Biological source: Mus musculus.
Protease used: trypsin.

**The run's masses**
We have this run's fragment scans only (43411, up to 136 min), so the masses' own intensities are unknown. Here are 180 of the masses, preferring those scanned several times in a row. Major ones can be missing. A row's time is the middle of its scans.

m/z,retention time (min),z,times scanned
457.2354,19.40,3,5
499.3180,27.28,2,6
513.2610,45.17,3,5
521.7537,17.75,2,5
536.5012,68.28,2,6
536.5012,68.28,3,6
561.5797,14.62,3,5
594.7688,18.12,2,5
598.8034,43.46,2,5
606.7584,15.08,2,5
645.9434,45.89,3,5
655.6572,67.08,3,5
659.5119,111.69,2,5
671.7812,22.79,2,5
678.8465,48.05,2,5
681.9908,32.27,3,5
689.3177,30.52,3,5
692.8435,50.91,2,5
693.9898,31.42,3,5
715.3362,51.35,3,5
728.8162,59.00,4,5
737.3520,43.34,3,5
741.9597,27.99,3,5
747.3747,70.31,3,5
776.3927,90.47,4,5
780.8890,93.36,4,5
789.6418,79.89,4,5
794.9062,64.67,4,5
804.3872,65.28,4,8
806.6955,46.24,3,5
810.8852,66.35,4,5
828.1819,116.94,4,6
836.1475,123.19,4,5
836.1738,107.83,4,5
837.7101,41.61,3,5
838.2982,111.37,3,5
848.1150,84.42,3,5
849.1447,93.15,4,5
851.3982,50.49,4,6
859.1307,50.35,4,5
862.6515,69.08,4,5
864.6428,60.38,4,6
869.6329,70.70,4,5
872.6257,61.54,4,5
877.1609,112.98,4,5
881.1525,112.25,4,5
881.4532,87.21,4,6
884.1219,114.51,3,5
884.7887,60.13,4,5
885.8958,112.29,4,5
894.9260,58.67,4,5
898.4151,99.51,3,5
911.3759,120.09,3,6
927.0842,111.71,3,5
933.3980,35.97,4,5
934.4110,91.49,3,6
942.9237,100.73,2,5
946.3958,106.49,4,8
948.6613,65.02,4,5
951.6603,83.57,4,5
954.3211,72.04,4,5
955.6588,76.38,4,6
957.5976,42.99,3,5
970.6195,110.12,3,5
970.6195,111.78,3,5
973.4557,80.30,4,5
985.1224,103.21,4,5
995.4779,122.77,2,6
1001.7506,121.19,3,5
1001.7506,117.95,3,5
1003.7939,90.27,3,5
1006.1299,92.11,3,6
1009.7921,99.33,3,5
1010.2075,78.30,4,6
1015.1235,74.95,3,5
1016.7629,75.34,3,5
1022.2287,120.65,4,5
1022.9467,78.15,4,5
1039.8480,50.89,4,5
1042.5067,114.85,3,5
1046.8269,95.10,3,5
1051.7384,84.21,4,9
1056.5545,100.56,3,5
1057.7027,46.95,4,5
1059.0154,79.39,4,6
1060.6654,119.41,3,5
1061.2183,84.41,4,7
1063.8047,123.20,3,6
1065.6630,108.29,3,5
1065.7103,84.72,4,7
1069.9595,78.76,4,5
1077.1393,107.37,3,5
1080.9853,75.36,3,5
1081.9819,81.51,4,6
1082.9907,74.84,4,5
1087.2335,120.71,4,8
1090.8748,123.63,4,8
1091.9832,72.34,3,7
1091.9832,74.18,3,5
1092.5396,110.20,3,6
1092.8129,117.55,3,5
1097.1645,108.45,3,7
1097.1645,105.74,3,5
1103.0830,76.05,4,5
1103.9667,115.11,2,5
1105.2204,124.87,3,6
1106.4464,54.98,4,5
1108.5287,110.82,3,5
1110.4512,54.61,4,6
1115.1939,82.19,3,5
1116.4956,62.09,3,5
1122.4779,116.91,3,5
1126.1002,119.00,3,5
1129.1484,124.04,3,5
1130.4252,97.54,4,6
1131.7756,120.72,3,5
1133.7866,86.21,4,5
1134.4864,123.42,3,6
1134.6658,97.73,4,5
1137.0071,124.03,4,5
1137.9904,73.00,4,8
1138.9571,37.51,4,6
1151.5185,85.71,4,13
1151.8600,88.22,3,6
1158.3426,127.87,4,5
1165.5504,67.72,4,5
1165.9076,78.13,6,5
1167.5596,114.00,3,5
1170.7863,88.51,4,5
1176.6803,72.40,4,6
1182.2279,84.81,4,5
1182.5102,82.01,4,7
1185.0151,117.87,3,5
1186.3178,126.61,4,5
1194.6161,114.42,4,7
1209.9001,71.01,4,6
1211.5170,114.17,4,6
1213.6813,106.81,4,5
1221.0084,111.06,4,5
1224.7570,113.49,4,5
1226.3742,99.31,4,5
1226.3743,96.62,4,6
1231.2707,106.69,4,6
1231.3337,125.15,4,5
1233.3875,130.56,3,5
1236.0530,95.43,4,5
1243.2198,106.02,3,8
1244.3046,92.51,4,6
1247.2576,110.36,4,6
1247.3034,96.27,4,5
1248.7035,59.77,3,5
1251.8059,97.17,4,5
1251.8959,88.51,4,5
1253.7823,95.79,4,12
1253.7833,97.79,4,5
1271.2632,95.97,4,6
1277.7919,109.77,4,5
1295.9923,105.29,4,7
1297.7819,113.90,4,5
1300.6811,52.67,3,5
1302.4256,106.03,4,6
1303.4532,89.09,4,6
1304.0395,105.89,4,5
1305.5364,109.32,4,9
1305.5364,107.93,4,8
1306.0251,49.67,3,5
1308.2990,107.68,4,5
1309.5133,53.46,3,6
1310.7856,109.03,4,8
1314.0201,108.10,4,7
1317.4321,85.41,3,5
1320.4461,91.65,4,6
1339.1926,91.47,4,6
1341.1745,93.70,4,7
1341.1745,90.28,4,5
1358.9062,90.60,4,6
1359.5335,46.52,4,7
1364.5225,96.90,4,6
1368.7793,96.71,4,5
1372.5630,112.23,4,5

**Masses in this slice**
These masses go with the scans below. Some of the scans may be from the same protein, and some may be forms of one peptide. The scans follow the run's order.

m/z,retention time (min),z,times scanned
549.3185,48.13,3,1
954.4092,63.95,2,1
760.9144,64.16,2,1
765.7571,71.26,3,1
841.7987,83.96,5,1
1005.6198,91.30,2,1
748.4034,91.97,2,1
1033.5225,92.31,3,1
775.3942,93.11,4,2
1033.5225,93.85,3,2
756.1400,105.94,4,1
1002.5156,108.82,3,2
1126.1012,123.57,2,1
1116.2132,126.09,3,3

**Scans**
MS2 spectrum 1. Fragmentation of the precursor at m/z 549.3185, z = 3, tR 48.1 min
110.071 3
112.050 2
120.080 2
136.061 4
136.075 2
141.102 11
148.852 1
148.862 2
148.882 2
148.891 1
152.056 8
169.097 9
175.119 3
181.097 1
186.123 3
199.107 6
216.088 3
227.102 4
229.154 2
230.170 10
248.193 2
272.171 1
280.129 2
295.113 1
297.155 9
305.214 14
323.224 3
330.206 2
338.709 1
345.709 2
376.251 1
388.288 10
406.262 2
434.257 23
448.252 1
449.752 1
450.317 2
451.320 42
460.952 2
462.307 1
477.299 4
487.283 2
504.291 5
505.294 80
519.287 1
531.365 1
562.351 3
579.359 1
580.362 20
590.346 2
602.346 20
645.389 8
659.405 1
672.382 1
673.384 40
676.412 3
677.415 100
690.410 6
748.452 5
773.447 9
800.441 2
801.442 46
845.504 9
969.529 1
Ions assigned:
mz,ion
141.102,int. AP-CO
169.097,int. AP
199.107,int. PE-CO
227.102,int. PE
297.155,int. PAQ
305.214,whole tag
330.206,y(3)-H2O^2
406.262,a(1)
434.257,b(1)
451.320,y(1)
477.299,a(2)
487.283,y(6)^2
505.294,b(2)
562.351,y(2)-H2O
580.362,y(2)
602.346,b(3)
645.389,a(4)
659.405,y(3)-H2O
673.384,b(4)
677.415,y(3)
748.452,y(4)
773.447,a(5)
801.442,b(5)
845.504,y(5)
969.529,b(7)
Proposed peptide: [+304.2071]-EAPAQPAPEK[+304.2071], 99%
Source protein: Splicing factor 3A subunit 2 (Sf3a2, G3UVU2)

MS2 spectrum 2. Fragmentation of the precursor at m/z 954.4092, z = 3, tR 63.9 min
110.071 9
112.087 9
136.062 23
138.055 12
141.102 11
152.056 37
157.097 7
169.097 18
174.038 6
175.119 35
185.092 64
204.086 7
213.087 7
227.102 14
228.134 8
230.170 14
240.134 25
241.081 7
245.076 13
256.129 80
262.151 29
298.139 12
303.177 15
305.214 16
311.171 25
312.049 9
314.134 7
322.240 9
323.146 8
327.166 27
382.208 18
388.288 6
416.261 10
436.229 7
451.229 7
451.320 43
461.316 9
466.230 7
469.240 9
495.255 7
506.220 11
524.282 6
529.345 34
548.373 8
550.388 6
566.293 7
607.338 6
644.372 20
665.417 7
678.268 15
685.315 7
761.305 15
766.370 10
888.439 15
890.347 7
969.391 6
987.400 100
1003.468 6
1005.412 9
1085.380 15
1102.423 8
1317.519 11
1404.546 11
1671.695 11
Ions assigned:
mz,ion
112.087,immonium R-NH3
141.102,int. AP-CO
157.097,a(2)
169.097,int. AP
175.119,y(1)
185.092,b(2)
213.087,int. DP
227.102,int. PE
228.134,a(3)
240.134,int. AAP
245.076,int. DE
256.129,b(3)
262.151,y(2)
298.139,int. PEA
311.171,int. AAAP
314.134,int. SPE
327.166,b(4)
382.208,int. PAAAA
466.230,int. PEAPA
469.240,int. PAAAAS
495.255,b(6)
506.220,y(4)
566.293,b(7)
678.268,y(6)
761.305,y(7)-H3PO4
890.347,y(8)-H3PO4
987.400,y(9)-H3PO4
1085.380,y(9)
1102.423,y(10)-H3PO4
1317.519,y(13)-H3PO4
1404.546,y(14)-H3PO4
1671.695,y(17)-H3PO4
Proposed peptide: [+42.0106]-AAAAPAAAASPEAPAVSGSADPET[+79.9663]GDEDSR, 99%
Source protein: Ras GTPase-activating protein 2 (Rasa2, P58069)

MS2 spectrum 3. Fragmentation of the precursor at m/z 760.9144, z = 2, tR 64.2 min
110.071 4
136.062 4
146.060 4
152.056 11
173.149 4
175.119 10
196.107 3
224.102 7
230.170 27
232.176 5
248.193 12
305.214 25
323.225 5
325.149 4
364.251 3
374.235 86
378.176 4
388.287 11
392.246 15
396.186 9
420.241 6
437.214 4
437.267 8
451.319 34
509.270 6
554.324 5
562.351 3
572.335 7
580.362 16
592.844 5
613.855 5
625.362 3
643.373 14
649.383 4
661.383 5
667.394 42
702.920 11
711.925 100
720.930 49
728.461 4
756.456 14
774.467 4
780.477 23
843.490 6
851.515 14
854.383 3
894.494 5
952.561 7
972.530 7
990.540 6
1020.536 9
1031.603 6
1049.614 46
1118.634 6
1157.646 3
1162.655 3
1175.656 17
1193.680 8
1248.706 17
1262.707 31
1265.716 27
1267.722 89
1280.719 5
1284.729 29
Ions assigned:
mz,ion
305.214,whole tag
451.319,y(1)
562.351,y(2)-H2O
572.335,b(3)-H3PO4
580.362,y(2)
643.373,b(4)-H3PO4
649.383,y(3)-H2O
667.394,y(3)
711.925,precursor-H3PO4^2
756.456,b(5)-H3PO4
780.477,y(4)
843.490,b(6)-H3PO4
851.515,y(5)
952.561,y(6)
972.530,b(7)-H3PO4
1031.603,y(7)-H2O
1049.614,y(7)
Proposed peptide: [+304.2071]-S[+79.9663]PTALSEK[+304.2071], 99%
Source protein: Zinc finger protein 318 (Znf318, Q99PP2)

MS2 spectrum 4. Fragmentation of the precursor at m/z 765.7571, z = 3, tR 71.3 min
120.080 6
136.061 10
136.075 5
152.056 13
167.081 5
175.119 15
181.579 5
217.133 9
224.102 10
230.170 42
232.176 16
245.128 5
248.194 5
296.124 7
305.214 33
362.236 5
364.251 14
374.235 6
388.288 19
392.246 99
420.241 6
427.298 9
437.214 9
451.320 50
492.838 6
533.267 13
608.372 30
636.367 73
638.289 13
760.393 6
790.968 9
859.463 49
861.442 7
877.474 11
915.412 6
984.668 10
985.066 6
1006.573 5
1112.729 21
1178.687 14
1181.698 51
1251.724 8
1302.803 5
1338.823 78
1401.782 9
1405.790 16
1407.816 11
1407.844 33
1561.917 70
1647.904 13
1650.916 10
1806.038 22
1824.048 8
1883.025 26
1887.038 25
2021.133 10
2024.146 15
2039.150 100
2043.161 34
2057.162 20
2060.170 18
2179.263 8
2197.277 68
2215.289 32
Ions assigned:
mz,ion
120.080,immonium F
217.133,int. PF-CO
245.128,int. PF
305.214,whole tag
364.251,a(1)
392.246,b(1)
451.320,y(1)
492.838,y(3)^2
608.372,a(3)
636.367,b(3)
859.463,b(6)-H3PO4
984.668,y(3)
1112.729,y(4)
1338.823,y(6)
1407.844,y(7)-H3PO4
1561.917,y(9)-H3PO4
1806.038,y(11)-H3PO4
Proposed peptide: [+304.2071]-SPFPGS[+79.9663]PEQTK[+304.2071]K[+304.2071], 99%
Source protein: tRNA (guanine-N(7)-)-methyltransferase non-catalytic subunit WDR4 (Wdr4, Q9EP82)

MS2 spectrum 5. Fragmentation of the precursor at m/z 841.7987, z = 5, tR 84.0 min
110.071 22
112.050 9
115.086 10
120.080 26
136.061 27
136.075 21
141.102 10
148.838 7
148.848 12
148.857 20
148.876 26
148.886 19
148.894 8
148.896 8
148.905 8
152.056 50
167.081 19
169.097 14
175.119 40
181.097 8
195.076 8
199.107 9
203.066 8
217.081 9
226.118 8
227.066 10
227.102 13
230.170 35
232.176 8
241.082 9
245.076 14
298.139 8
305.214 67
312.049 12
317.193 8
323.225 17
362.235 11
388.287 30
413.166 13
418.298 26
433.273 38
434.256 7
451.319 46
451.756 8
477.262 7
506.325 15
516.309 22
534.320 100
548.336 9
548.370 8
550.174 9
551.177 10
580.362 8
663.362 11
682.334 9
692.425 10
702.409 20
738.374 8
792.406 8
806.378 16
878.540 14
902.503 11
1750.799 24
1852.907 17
Ions assigned: none
Proposed peptide: no peptide assigned

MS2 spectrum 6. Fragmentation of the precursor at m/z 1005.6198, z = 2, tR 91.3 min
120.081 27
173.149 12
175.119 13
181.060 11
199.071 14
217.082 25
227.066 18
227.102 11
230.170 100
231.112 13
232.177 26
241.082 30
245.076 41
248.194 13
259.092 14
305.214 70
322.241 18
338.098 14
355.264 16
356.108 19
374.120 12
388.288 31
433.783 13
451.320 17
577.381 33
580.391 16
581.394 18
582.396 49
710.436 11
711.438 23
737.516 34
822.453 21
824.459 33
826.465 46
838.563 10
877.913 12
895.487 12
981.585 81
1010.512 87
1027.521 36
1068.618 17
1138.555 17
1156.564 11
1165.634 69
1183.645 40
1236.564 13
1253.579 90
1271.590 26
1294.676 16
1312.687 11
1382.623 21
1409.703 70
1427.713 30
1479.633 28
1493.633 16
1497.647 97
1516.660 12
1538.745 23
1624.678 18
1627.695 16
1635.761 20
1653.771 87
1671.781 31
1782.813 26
Ions assigned: none
Proposed peptide: no reliable match

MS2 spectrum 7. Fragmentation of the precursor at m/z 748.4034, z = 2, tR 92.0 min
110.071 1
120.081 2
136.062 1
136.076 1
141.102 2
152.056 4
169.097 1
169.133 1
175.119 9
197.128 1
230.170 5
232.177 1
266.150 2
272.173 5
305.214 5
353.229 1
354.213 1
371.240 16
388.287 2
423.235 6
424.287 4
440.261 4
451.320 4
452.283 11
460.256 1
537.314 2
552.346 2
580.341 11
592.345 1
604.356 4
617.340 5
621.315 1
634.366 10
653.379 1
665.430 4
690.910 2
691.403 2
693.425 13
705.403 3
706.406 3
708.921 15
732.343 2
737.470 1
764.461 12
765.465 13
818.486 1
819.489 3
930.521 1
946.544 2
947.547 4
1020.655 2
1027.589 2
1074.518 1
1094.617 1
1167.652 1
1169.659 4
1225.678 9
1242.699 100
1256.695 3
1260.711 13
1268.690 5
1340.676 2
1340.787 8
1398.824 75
Ions assigned:
mz,ion
120.081,immonium F
175.119,y(1)
266.150,int. APP
305.214,whole tag
353.229,y(3)-H2O
354.213,y(3)-NH3
371.240,y(3)
424.287,a(1)
440.261,y(4)-H3PO4
452.283,b(1)
537.314,y(5)-H3PO4
552.346,a(2)
580.341,b(2)
634.366,y(6)-H3PO4
665.430,a(3)
693.425,b(3)
705.403,y(7)-H3PO4
732.343,y(6)
764.461,b(4)
818.486,y(8)-H3PO4
946.544,y(9)-H3PO4
1027.589,b(7)-H3PO4
Proposed peptide: [+304.2071]-FQLAPPS[+79.9663]PVR, 99%
Source protein: Protein phosphatase 1 regulatory subunit 35 (Ppp1r35, Q9D8C8)

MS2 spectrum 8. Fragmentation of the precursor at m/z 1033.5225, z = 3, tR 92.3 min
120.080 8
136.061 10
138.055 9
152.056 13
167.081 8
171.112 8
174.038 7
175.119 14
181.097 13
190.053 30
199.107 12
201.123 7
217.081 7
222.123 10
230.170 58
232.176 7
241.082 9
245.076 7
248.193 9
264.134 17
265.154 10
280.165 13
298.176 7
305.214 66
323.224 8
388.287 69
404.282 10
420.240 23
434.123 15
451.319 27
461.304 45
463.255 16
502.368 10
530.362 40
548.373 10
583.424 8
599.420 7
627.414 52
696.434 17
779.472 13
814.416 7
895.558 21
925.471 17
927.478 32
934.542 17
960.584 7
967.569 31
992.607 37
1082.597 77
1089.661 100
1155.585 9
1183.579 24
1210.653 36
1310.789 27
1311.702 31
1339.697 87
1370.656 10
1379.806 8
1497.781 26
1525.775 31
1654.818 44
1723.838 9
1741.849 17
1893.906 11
Ions assigned:
mz,ion
120.080,immonium F
265.154,y(2)
280.165,int. PTV-H2O
298.176,int. PTV
305.214,whole tag
420.240,b(1)
463.255,y(4)
627.414,int. PPK[+304.2071]
895.558,y(5)
967.569,b(3)
992.607,y(6)
1082.597,b(4)
1089.661,y(7)
1210.653,b(5)
1311.702,a(6)
1339.697,b(6)
1497.781,a(7)
1525.775,b(7)
1654.818,b(8)
1723.838,b(9)-H2O
1741.849,b(9)
Proposed peptide: [+304.2071]-DK[+304.2071]DDQEWESTS[+79.9663]PPK[+304.2071]PTVF, 95%
Source protein: Death-associated protein 1 (Dap, Q91XC8)

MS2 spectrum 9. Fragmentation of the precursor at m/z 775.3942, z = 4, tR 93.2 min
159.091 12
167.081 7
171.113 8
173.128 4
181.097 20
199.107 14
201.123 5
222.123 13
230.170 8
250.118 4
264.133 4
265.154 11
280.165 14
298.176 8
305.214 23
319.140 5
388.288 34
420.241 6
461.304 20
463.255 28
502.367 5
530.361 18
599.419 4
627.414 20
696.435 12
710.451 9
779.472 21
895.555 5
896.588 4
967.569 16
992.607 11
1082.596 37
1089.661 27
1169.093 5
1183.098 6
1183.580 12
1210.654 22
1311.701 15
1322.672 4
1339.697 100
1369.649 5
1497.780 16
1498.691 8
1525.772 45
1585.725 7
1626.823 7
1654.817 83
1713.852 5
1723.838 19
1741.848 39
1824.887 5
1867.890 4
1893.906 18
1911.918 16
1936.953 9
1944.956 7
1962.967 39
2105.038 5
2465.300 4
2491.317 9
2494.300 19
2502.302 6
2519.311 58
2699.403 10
The same neutral mass as scan 8, in a different charge state. Recurring here: scan 8's b(7), b(8), b(9), y(2), y(4), y(5), y(6) and y(7).
Ions assigned:
mz,ion
159.091,immonium W
171.113,int. PT-CO
173.128,int. TV-CO
181.097,int. PT-H2O
199.107,int. PT
201.123,int. TV
265.154,y(2)
280.165,int. PTV-H2O
298.176,int. PTV
305.214,whole tag
420.241,b(1)
463.255,y(4)
502.367,int. PK[+304.2071]-CO
530.361,int. PK[+304.2071]
627.414,int. PPK[+304.2071]
895.555,y(5)
967.569,b(3)
992.607,y(6)
1082.596,b(4)
1089.661,y(7)
1210.654,b(5)
1311.701,a(6)
1322.672,b(6)-NH3
1339.697,b(6)
1497.780,a(7)
1525.772,b(7)
1626.823,a(8)
1654.817,b(8)
1713.852,a(9)
1723.838,b(9)-H2O
1741.848,b(9)
1824.887,b(10)-H2O
1911.918,b(11)-H3PO4
Proposed peptide: [+304.2071]-DK[+304.2071]DDQEWESTS[+79.9663]PPK[+304.2071]PTVF, 85% or [+304.2071]-DK[+304.2071]DDQEWEST[+79.9663]SPPK[+304.2071]PTVF, 5% or [+304.2071]-DK[+304.2071]DDQEWES[+79.9663]TSPPK[+304.2071]PTVF, 5%
The site of the modification is ambiguous.
Source protein: Death-associated protein 1 (Dap, Q91XC8)

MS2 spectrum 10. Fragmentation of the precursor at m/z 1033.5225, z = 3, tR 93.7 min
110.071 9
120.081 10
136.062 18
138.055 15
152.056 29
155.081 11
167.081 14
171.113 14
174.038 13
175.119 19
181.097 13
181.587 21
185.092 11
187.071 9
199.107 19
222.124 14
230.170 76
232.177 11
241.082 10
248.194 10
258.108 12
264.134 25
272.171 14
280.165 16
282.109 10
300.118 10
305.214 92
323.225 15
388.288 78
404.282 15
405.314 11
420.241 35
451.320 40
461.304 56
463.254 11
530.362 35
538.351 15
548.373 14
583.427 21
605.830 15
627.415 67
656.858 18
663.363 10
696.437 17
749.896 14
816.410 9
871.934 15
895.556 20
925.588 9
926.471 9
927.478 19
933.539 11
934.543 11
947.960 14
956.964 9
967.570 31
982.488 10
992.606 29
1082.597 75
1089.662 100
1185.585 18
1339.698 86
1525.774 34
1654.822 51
The same precursor as scan 8. Recurring here: scan 8's b(4), b(6), b(7), b(8), y(4), y(5), y(6) and y(7).
Ions assigned:
mz,ion
120.081,immonium F
305.214,whole tag
420.241,b(1)
463.254,y(4)
605.830,b(5)^2
627.415,int. PPK[+304.2071]
663.363,int. K[+304.2071]DD
895.556,y(5)
967.570,b(3)
992.606,y(6)
1082.597,b(4)
1089.662,y(7)
1339.698,b(6)
1525.774,b(7)
1654.822,b(8)
Proposed peptide: [+304.2071]-DK[+304.2071]DDQEWESTS[+79.9663]PPK[+304.2071]PTVF, 80% or [+304.2071]-DK[+304.2071]DDQEWEST[+79.9663]SPPK[+304.2071]PTVF, 10% or [+304.2071]-DK[+304.2071]DDQEWES[+79.9663]TSPPK[+304.2071]PTVF, 5%
The site of the modification is ambiguous.
Source protein: Death-associated protein 1 (Dap, Q91XC8)

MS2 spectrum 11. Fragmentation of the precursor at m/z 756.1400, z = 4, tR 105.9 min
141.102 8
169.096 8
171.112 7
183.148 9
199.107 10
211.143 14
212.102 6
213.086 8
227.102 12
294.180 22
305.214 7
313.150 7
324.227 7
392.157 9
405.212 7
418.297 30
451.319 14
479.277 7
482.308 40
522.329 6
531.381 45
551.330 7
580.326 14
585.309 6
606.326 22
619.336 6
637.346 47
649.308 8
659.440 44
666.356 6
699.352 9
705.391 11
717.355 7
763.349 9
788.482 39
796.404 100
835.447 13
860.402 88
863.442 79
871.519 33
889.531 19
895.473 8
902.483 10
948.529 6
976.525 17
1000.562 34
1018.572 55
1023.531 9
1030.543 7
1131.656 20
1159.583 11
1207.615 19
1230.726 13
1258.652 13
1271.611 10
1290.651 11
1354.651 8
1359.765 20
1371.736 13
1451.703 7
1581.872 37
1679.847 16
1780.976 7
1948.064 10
Ions assigned:
mz,ion
305.214,whole tag
313.150,int. PSGA
392.157,int. PLT[+79.9663]
418.297,b(1)
531.381,b(2)
585.309,y(5)-CH4SO
649.308,y(5)
659.440,b(3)
699.352,y(6)-CH4SO
763.349,y(6)
788.482,b(4)
796.404,y(7)-CH4SO
860.402,y(7)
871.519,b(5)-H2O
889.531,b(5)
895.473,y(8)-CH4SO
1000.562,b(6)-H2O
1018.572,b(6)
1023.531,y(10)-CH4SO
1131.656,b(7)
1207.615,y(12)-CH4SO
1230.726,b(8)
1271.611,y(12)
1354.651,y(13)-H3PO4
1359.765,b(9)
Proposed peptide: [+304.2071]-LLQETELVEPLT[+79.9663]PSGAVPNQAQM[+15.9949]R, 95%
Source protein: Receptor tyrosine-protein kinase erbB-2 (Erbb2, P70424)

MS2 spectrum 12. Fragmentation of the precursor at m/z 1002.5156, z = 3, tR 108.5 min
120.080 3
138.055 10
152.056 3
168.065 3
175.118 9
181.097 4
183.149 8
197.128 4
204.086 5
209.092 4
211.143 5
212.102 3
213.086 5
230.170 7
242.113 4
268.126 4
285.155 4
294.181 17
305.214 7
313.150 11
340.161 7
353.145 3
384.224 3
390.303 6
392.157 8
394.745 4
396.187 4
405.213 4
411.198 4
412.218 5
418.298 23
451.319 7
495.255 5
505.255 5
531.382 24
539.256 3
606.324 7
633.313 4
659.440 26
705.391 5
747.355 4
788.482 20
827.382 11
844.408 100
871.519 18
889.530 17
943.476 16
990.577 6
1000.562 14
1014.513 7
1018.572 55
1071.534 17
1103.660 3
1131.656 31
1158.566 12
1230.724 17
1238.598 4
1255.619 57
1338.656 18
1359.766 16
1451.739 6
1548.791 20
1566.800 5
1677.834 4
Relative to scan 11, the neutral mass is about 16.01 Da lighter. The peaks in common include that scan's b(2), b(3), b(4), b(5), b(6), b(7), b(8) and b(9). Shifted by that mass: scan 11's y(5) to 633.313, y(6) to 747.355, y(7) to 844.408, y(12) to 1255.619.
Ions assigned:
mz,ion
175.118,y(1)
183.149,int. PL-CO
197.128,int. VP
211.143,int. PL
212.102,int. PN
242.113,int. PSG
305.214,whole tag
313.150,int. PSGA
340.161,int. PNQ
390.303,a(1)
392.157,int. PLT[+79.9663]
411.198,int. PNQA
412.218,int. PSGAV
418.298,b(1)
505.255,y(4)
531.382,b(2)
539.256,int. PNQAQ
633.313,y(5)
659.440,b(3)
747.355,y(6)
788.482,b(4)
827.382,y(7)-NH3
844.408,y(7)
871.519,b(5)-H2O
889.530,b(5)
943.476,y(8)
990.577,a(6)
1000.562,b(6)-H2O
1014.513,y(9)
1018.572,b(6)
1071.534,y(10)
1103.660,a(7)
1131.656,b(7)
1158.566,y(11)
1230.724,b(8)
1238.598,y(12)-NH3
1255.619,y(12)
1338.656,y(13)-H3PO4
1359.766,b(9)
1451.739,y(14)-H3PO4
1548.791,y(15)-H3PO4
1677.834,y(16)-H3PO4
Proposed peptide: [+304.2071]-LLQETELVEPLT[+79.9663]PSGAVPNQAQMR, 99%
Source protein: Receptor tyrosine-protein kinase erbB-2 (Erbb2, P70424)

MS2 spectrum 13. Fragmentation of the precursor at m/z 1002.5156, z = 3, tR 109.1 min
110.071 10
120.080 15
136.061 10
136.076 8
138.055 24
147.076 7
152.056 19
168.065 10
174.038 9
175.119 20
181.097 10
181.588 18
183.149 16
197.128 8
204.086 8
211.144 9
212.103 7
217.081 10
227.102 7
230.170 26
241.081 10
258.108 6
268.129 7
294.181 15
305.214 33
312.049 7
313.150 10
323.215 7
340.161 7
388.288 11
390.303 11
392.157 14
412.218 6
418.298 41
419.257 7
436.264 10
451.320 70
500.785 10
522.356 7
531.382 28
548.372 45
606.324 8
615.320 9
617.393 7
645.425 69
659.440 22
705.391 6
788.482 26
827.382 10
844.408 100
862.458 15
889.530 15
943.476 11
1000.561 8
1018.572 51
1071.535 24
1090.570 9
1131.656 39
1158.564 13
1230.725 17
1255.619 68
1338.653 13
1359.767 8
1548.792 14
The same precursor as scan 12. Recurring here: scan 12's b(8), b(9), y(1), y(7), y(8), y(10), y(11) and y(12).
Ions assigned:
mz,ion
175.119,y(1)
183.149,int. PL-CO
197.128,int. VP
211.144,int. PL
212.103,int. PN
227.102,int. EP
258.108,int. QE
305.214,whole tag
313.150,int. PSGA
340.161,int. PNQ
390.303,a(1)
392.157,int. PLT[+79.9663]
412.218,int. PSGAV
418.298,b(1)
531.382,b(2)
659.440,b(3)
788.482,b(4)
827.382,y(7)-NH3
844.408,y(7)
889.530,b(5)
943.476,y(8)
1000.561,b(6)-H2O
1018.572,b(6)
1071.535,y(10)
1131.656,b(7)
1158.564,y(11)
1230.725,b(8)
1255.619,y(12)
1338.653,y(13)-H3PO4
1359.767,b(9)
1548.792,y(15)-H3PO4
Proposed peptide: [+304.2071]-LLQETELVEPLT[+79.9663]PSGAVPNQAQMR, 99%
Source protein: Receptor tyrosine-protein kinase erbB-2 (Erbb2, P70424)

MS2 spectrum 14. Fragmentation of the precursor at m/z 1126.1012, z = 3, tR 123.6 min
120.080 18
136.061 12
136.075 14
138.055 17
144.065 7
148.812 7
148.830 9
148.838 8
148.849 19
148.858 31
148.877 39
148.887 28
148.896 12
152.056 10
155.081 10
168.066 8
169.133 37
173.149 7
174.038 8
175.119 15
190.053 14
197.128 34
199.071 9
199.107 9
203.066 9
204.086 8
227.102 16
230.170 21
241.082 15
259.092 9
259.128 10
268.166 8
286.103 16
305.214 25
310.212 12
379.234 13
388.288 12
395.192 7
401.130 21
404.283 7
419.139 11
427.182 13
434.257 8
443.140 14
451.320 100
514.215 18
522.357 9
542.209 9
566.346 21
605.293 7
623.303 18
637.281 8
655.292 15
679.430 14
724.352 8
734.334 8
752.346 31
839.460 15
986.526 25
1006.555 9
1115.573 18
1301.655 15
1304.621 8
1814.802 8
Ions assigned: none
Proposed peptide: not identified

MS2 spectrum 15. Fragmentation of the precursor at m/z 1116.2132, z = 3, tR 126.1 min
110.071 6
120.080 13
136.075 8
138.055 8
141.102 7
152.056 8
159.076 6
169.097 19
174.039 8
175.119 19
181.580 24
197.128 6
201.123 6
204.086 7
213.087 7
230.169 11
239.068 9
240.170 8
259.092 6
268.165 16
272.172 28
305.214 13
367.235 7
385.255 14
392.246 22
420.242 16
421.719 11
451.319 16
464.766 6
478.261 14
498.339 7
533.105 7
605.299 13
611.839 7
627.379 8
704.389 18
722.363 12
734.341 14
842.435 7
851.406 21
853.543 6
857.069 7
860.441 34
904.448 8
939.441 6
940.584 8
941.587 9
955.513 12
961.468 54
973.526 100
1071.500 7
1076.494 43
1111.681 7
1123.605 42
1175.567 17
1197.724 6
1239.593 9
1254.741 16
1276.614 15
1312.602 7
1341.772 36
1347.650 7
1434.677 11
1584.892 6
Ions assigned:
mz,ion
175.119,y(1)
272.172,y(2)
305.214,whole tag
385.255,y(3)
392.246,a(1)
420.242,b(1)
498.339,y(4)
627.379,y(5)
722.363,b(4)
851.406,b(5)
Proposed peptide: [+304.2071]-DSSQESQSGTVSDAELSC[+57.0215]SGISSLEILPR isolated at M+3, 90%
Source protein: Deoxynucleotidyltransferase terminal-interacting protein 2 (Dnttip2, Q8R2M2)

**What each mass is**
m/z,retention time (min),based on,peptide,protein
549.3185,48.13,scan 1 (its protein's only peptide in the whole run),[+304.2071]-EAPAQPAPEK[+304.2071],Sf3a2 (rests on one peptide)
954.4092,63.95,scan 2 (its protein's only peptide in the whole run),[+42.0106]-AAAAPAAAASPEAPAVSGSADPET[+79.9663]GDEDSR,Rasa2 (rests on one peptide)
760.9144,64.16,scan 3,[+304.2071]-S[+79.9663]PTALSEK[+304.2071],Znf318
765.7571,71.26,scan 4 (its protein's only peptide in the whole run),[+304.2071]-SPFPGS[+79.9663]PEQTK[+304.2071]K[+304.2071],Wdr4 (rests on one peptide)
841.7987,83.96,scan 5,no label,-
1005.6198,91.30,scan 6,no label,-
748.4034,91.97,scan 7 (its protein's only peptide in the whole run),[+304.2071]-FQLAPPS[+79.9663]PVR,Ppp1r35 (rests on one peptide)
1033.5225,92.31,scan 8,[+304.2071]-DK[+304.2071]DDQEWESTS[+79.9663]PPK[+304.2071]PTVF,Dap
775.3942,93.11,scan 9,[+304.2071]-DK[+304.2071]DDQEWESTS[+79.9663]PPK[+304.2071]PTVF (site uncertain),Dap
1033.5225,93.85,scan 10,[+304.2071]-DK[+304.2071]DDQEWESTS[+79.9663]PPK[+304.2071]PTVF (site uncertain),Dap
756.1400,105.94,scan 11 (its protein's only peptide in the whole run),[+304.2071]-LLQETELVEPLT[+79.9663]PSGAVPNQAQM[+15.9949]R,Erbb2 (rests on one peptide)
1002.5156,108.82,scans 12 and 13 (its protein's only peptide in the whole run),[+304.2071]-LLQETELVEPLT[+79.9663]PSGAVPNQAQMR,Erbb2 (rests on one peptide)
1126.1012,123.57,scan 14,no label,-
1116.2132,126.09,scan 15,[+304.2071]-DSSQESQSGTVSDAELSC[+57.0215]SGISSLEILPR isolated at M+3,Dnttip2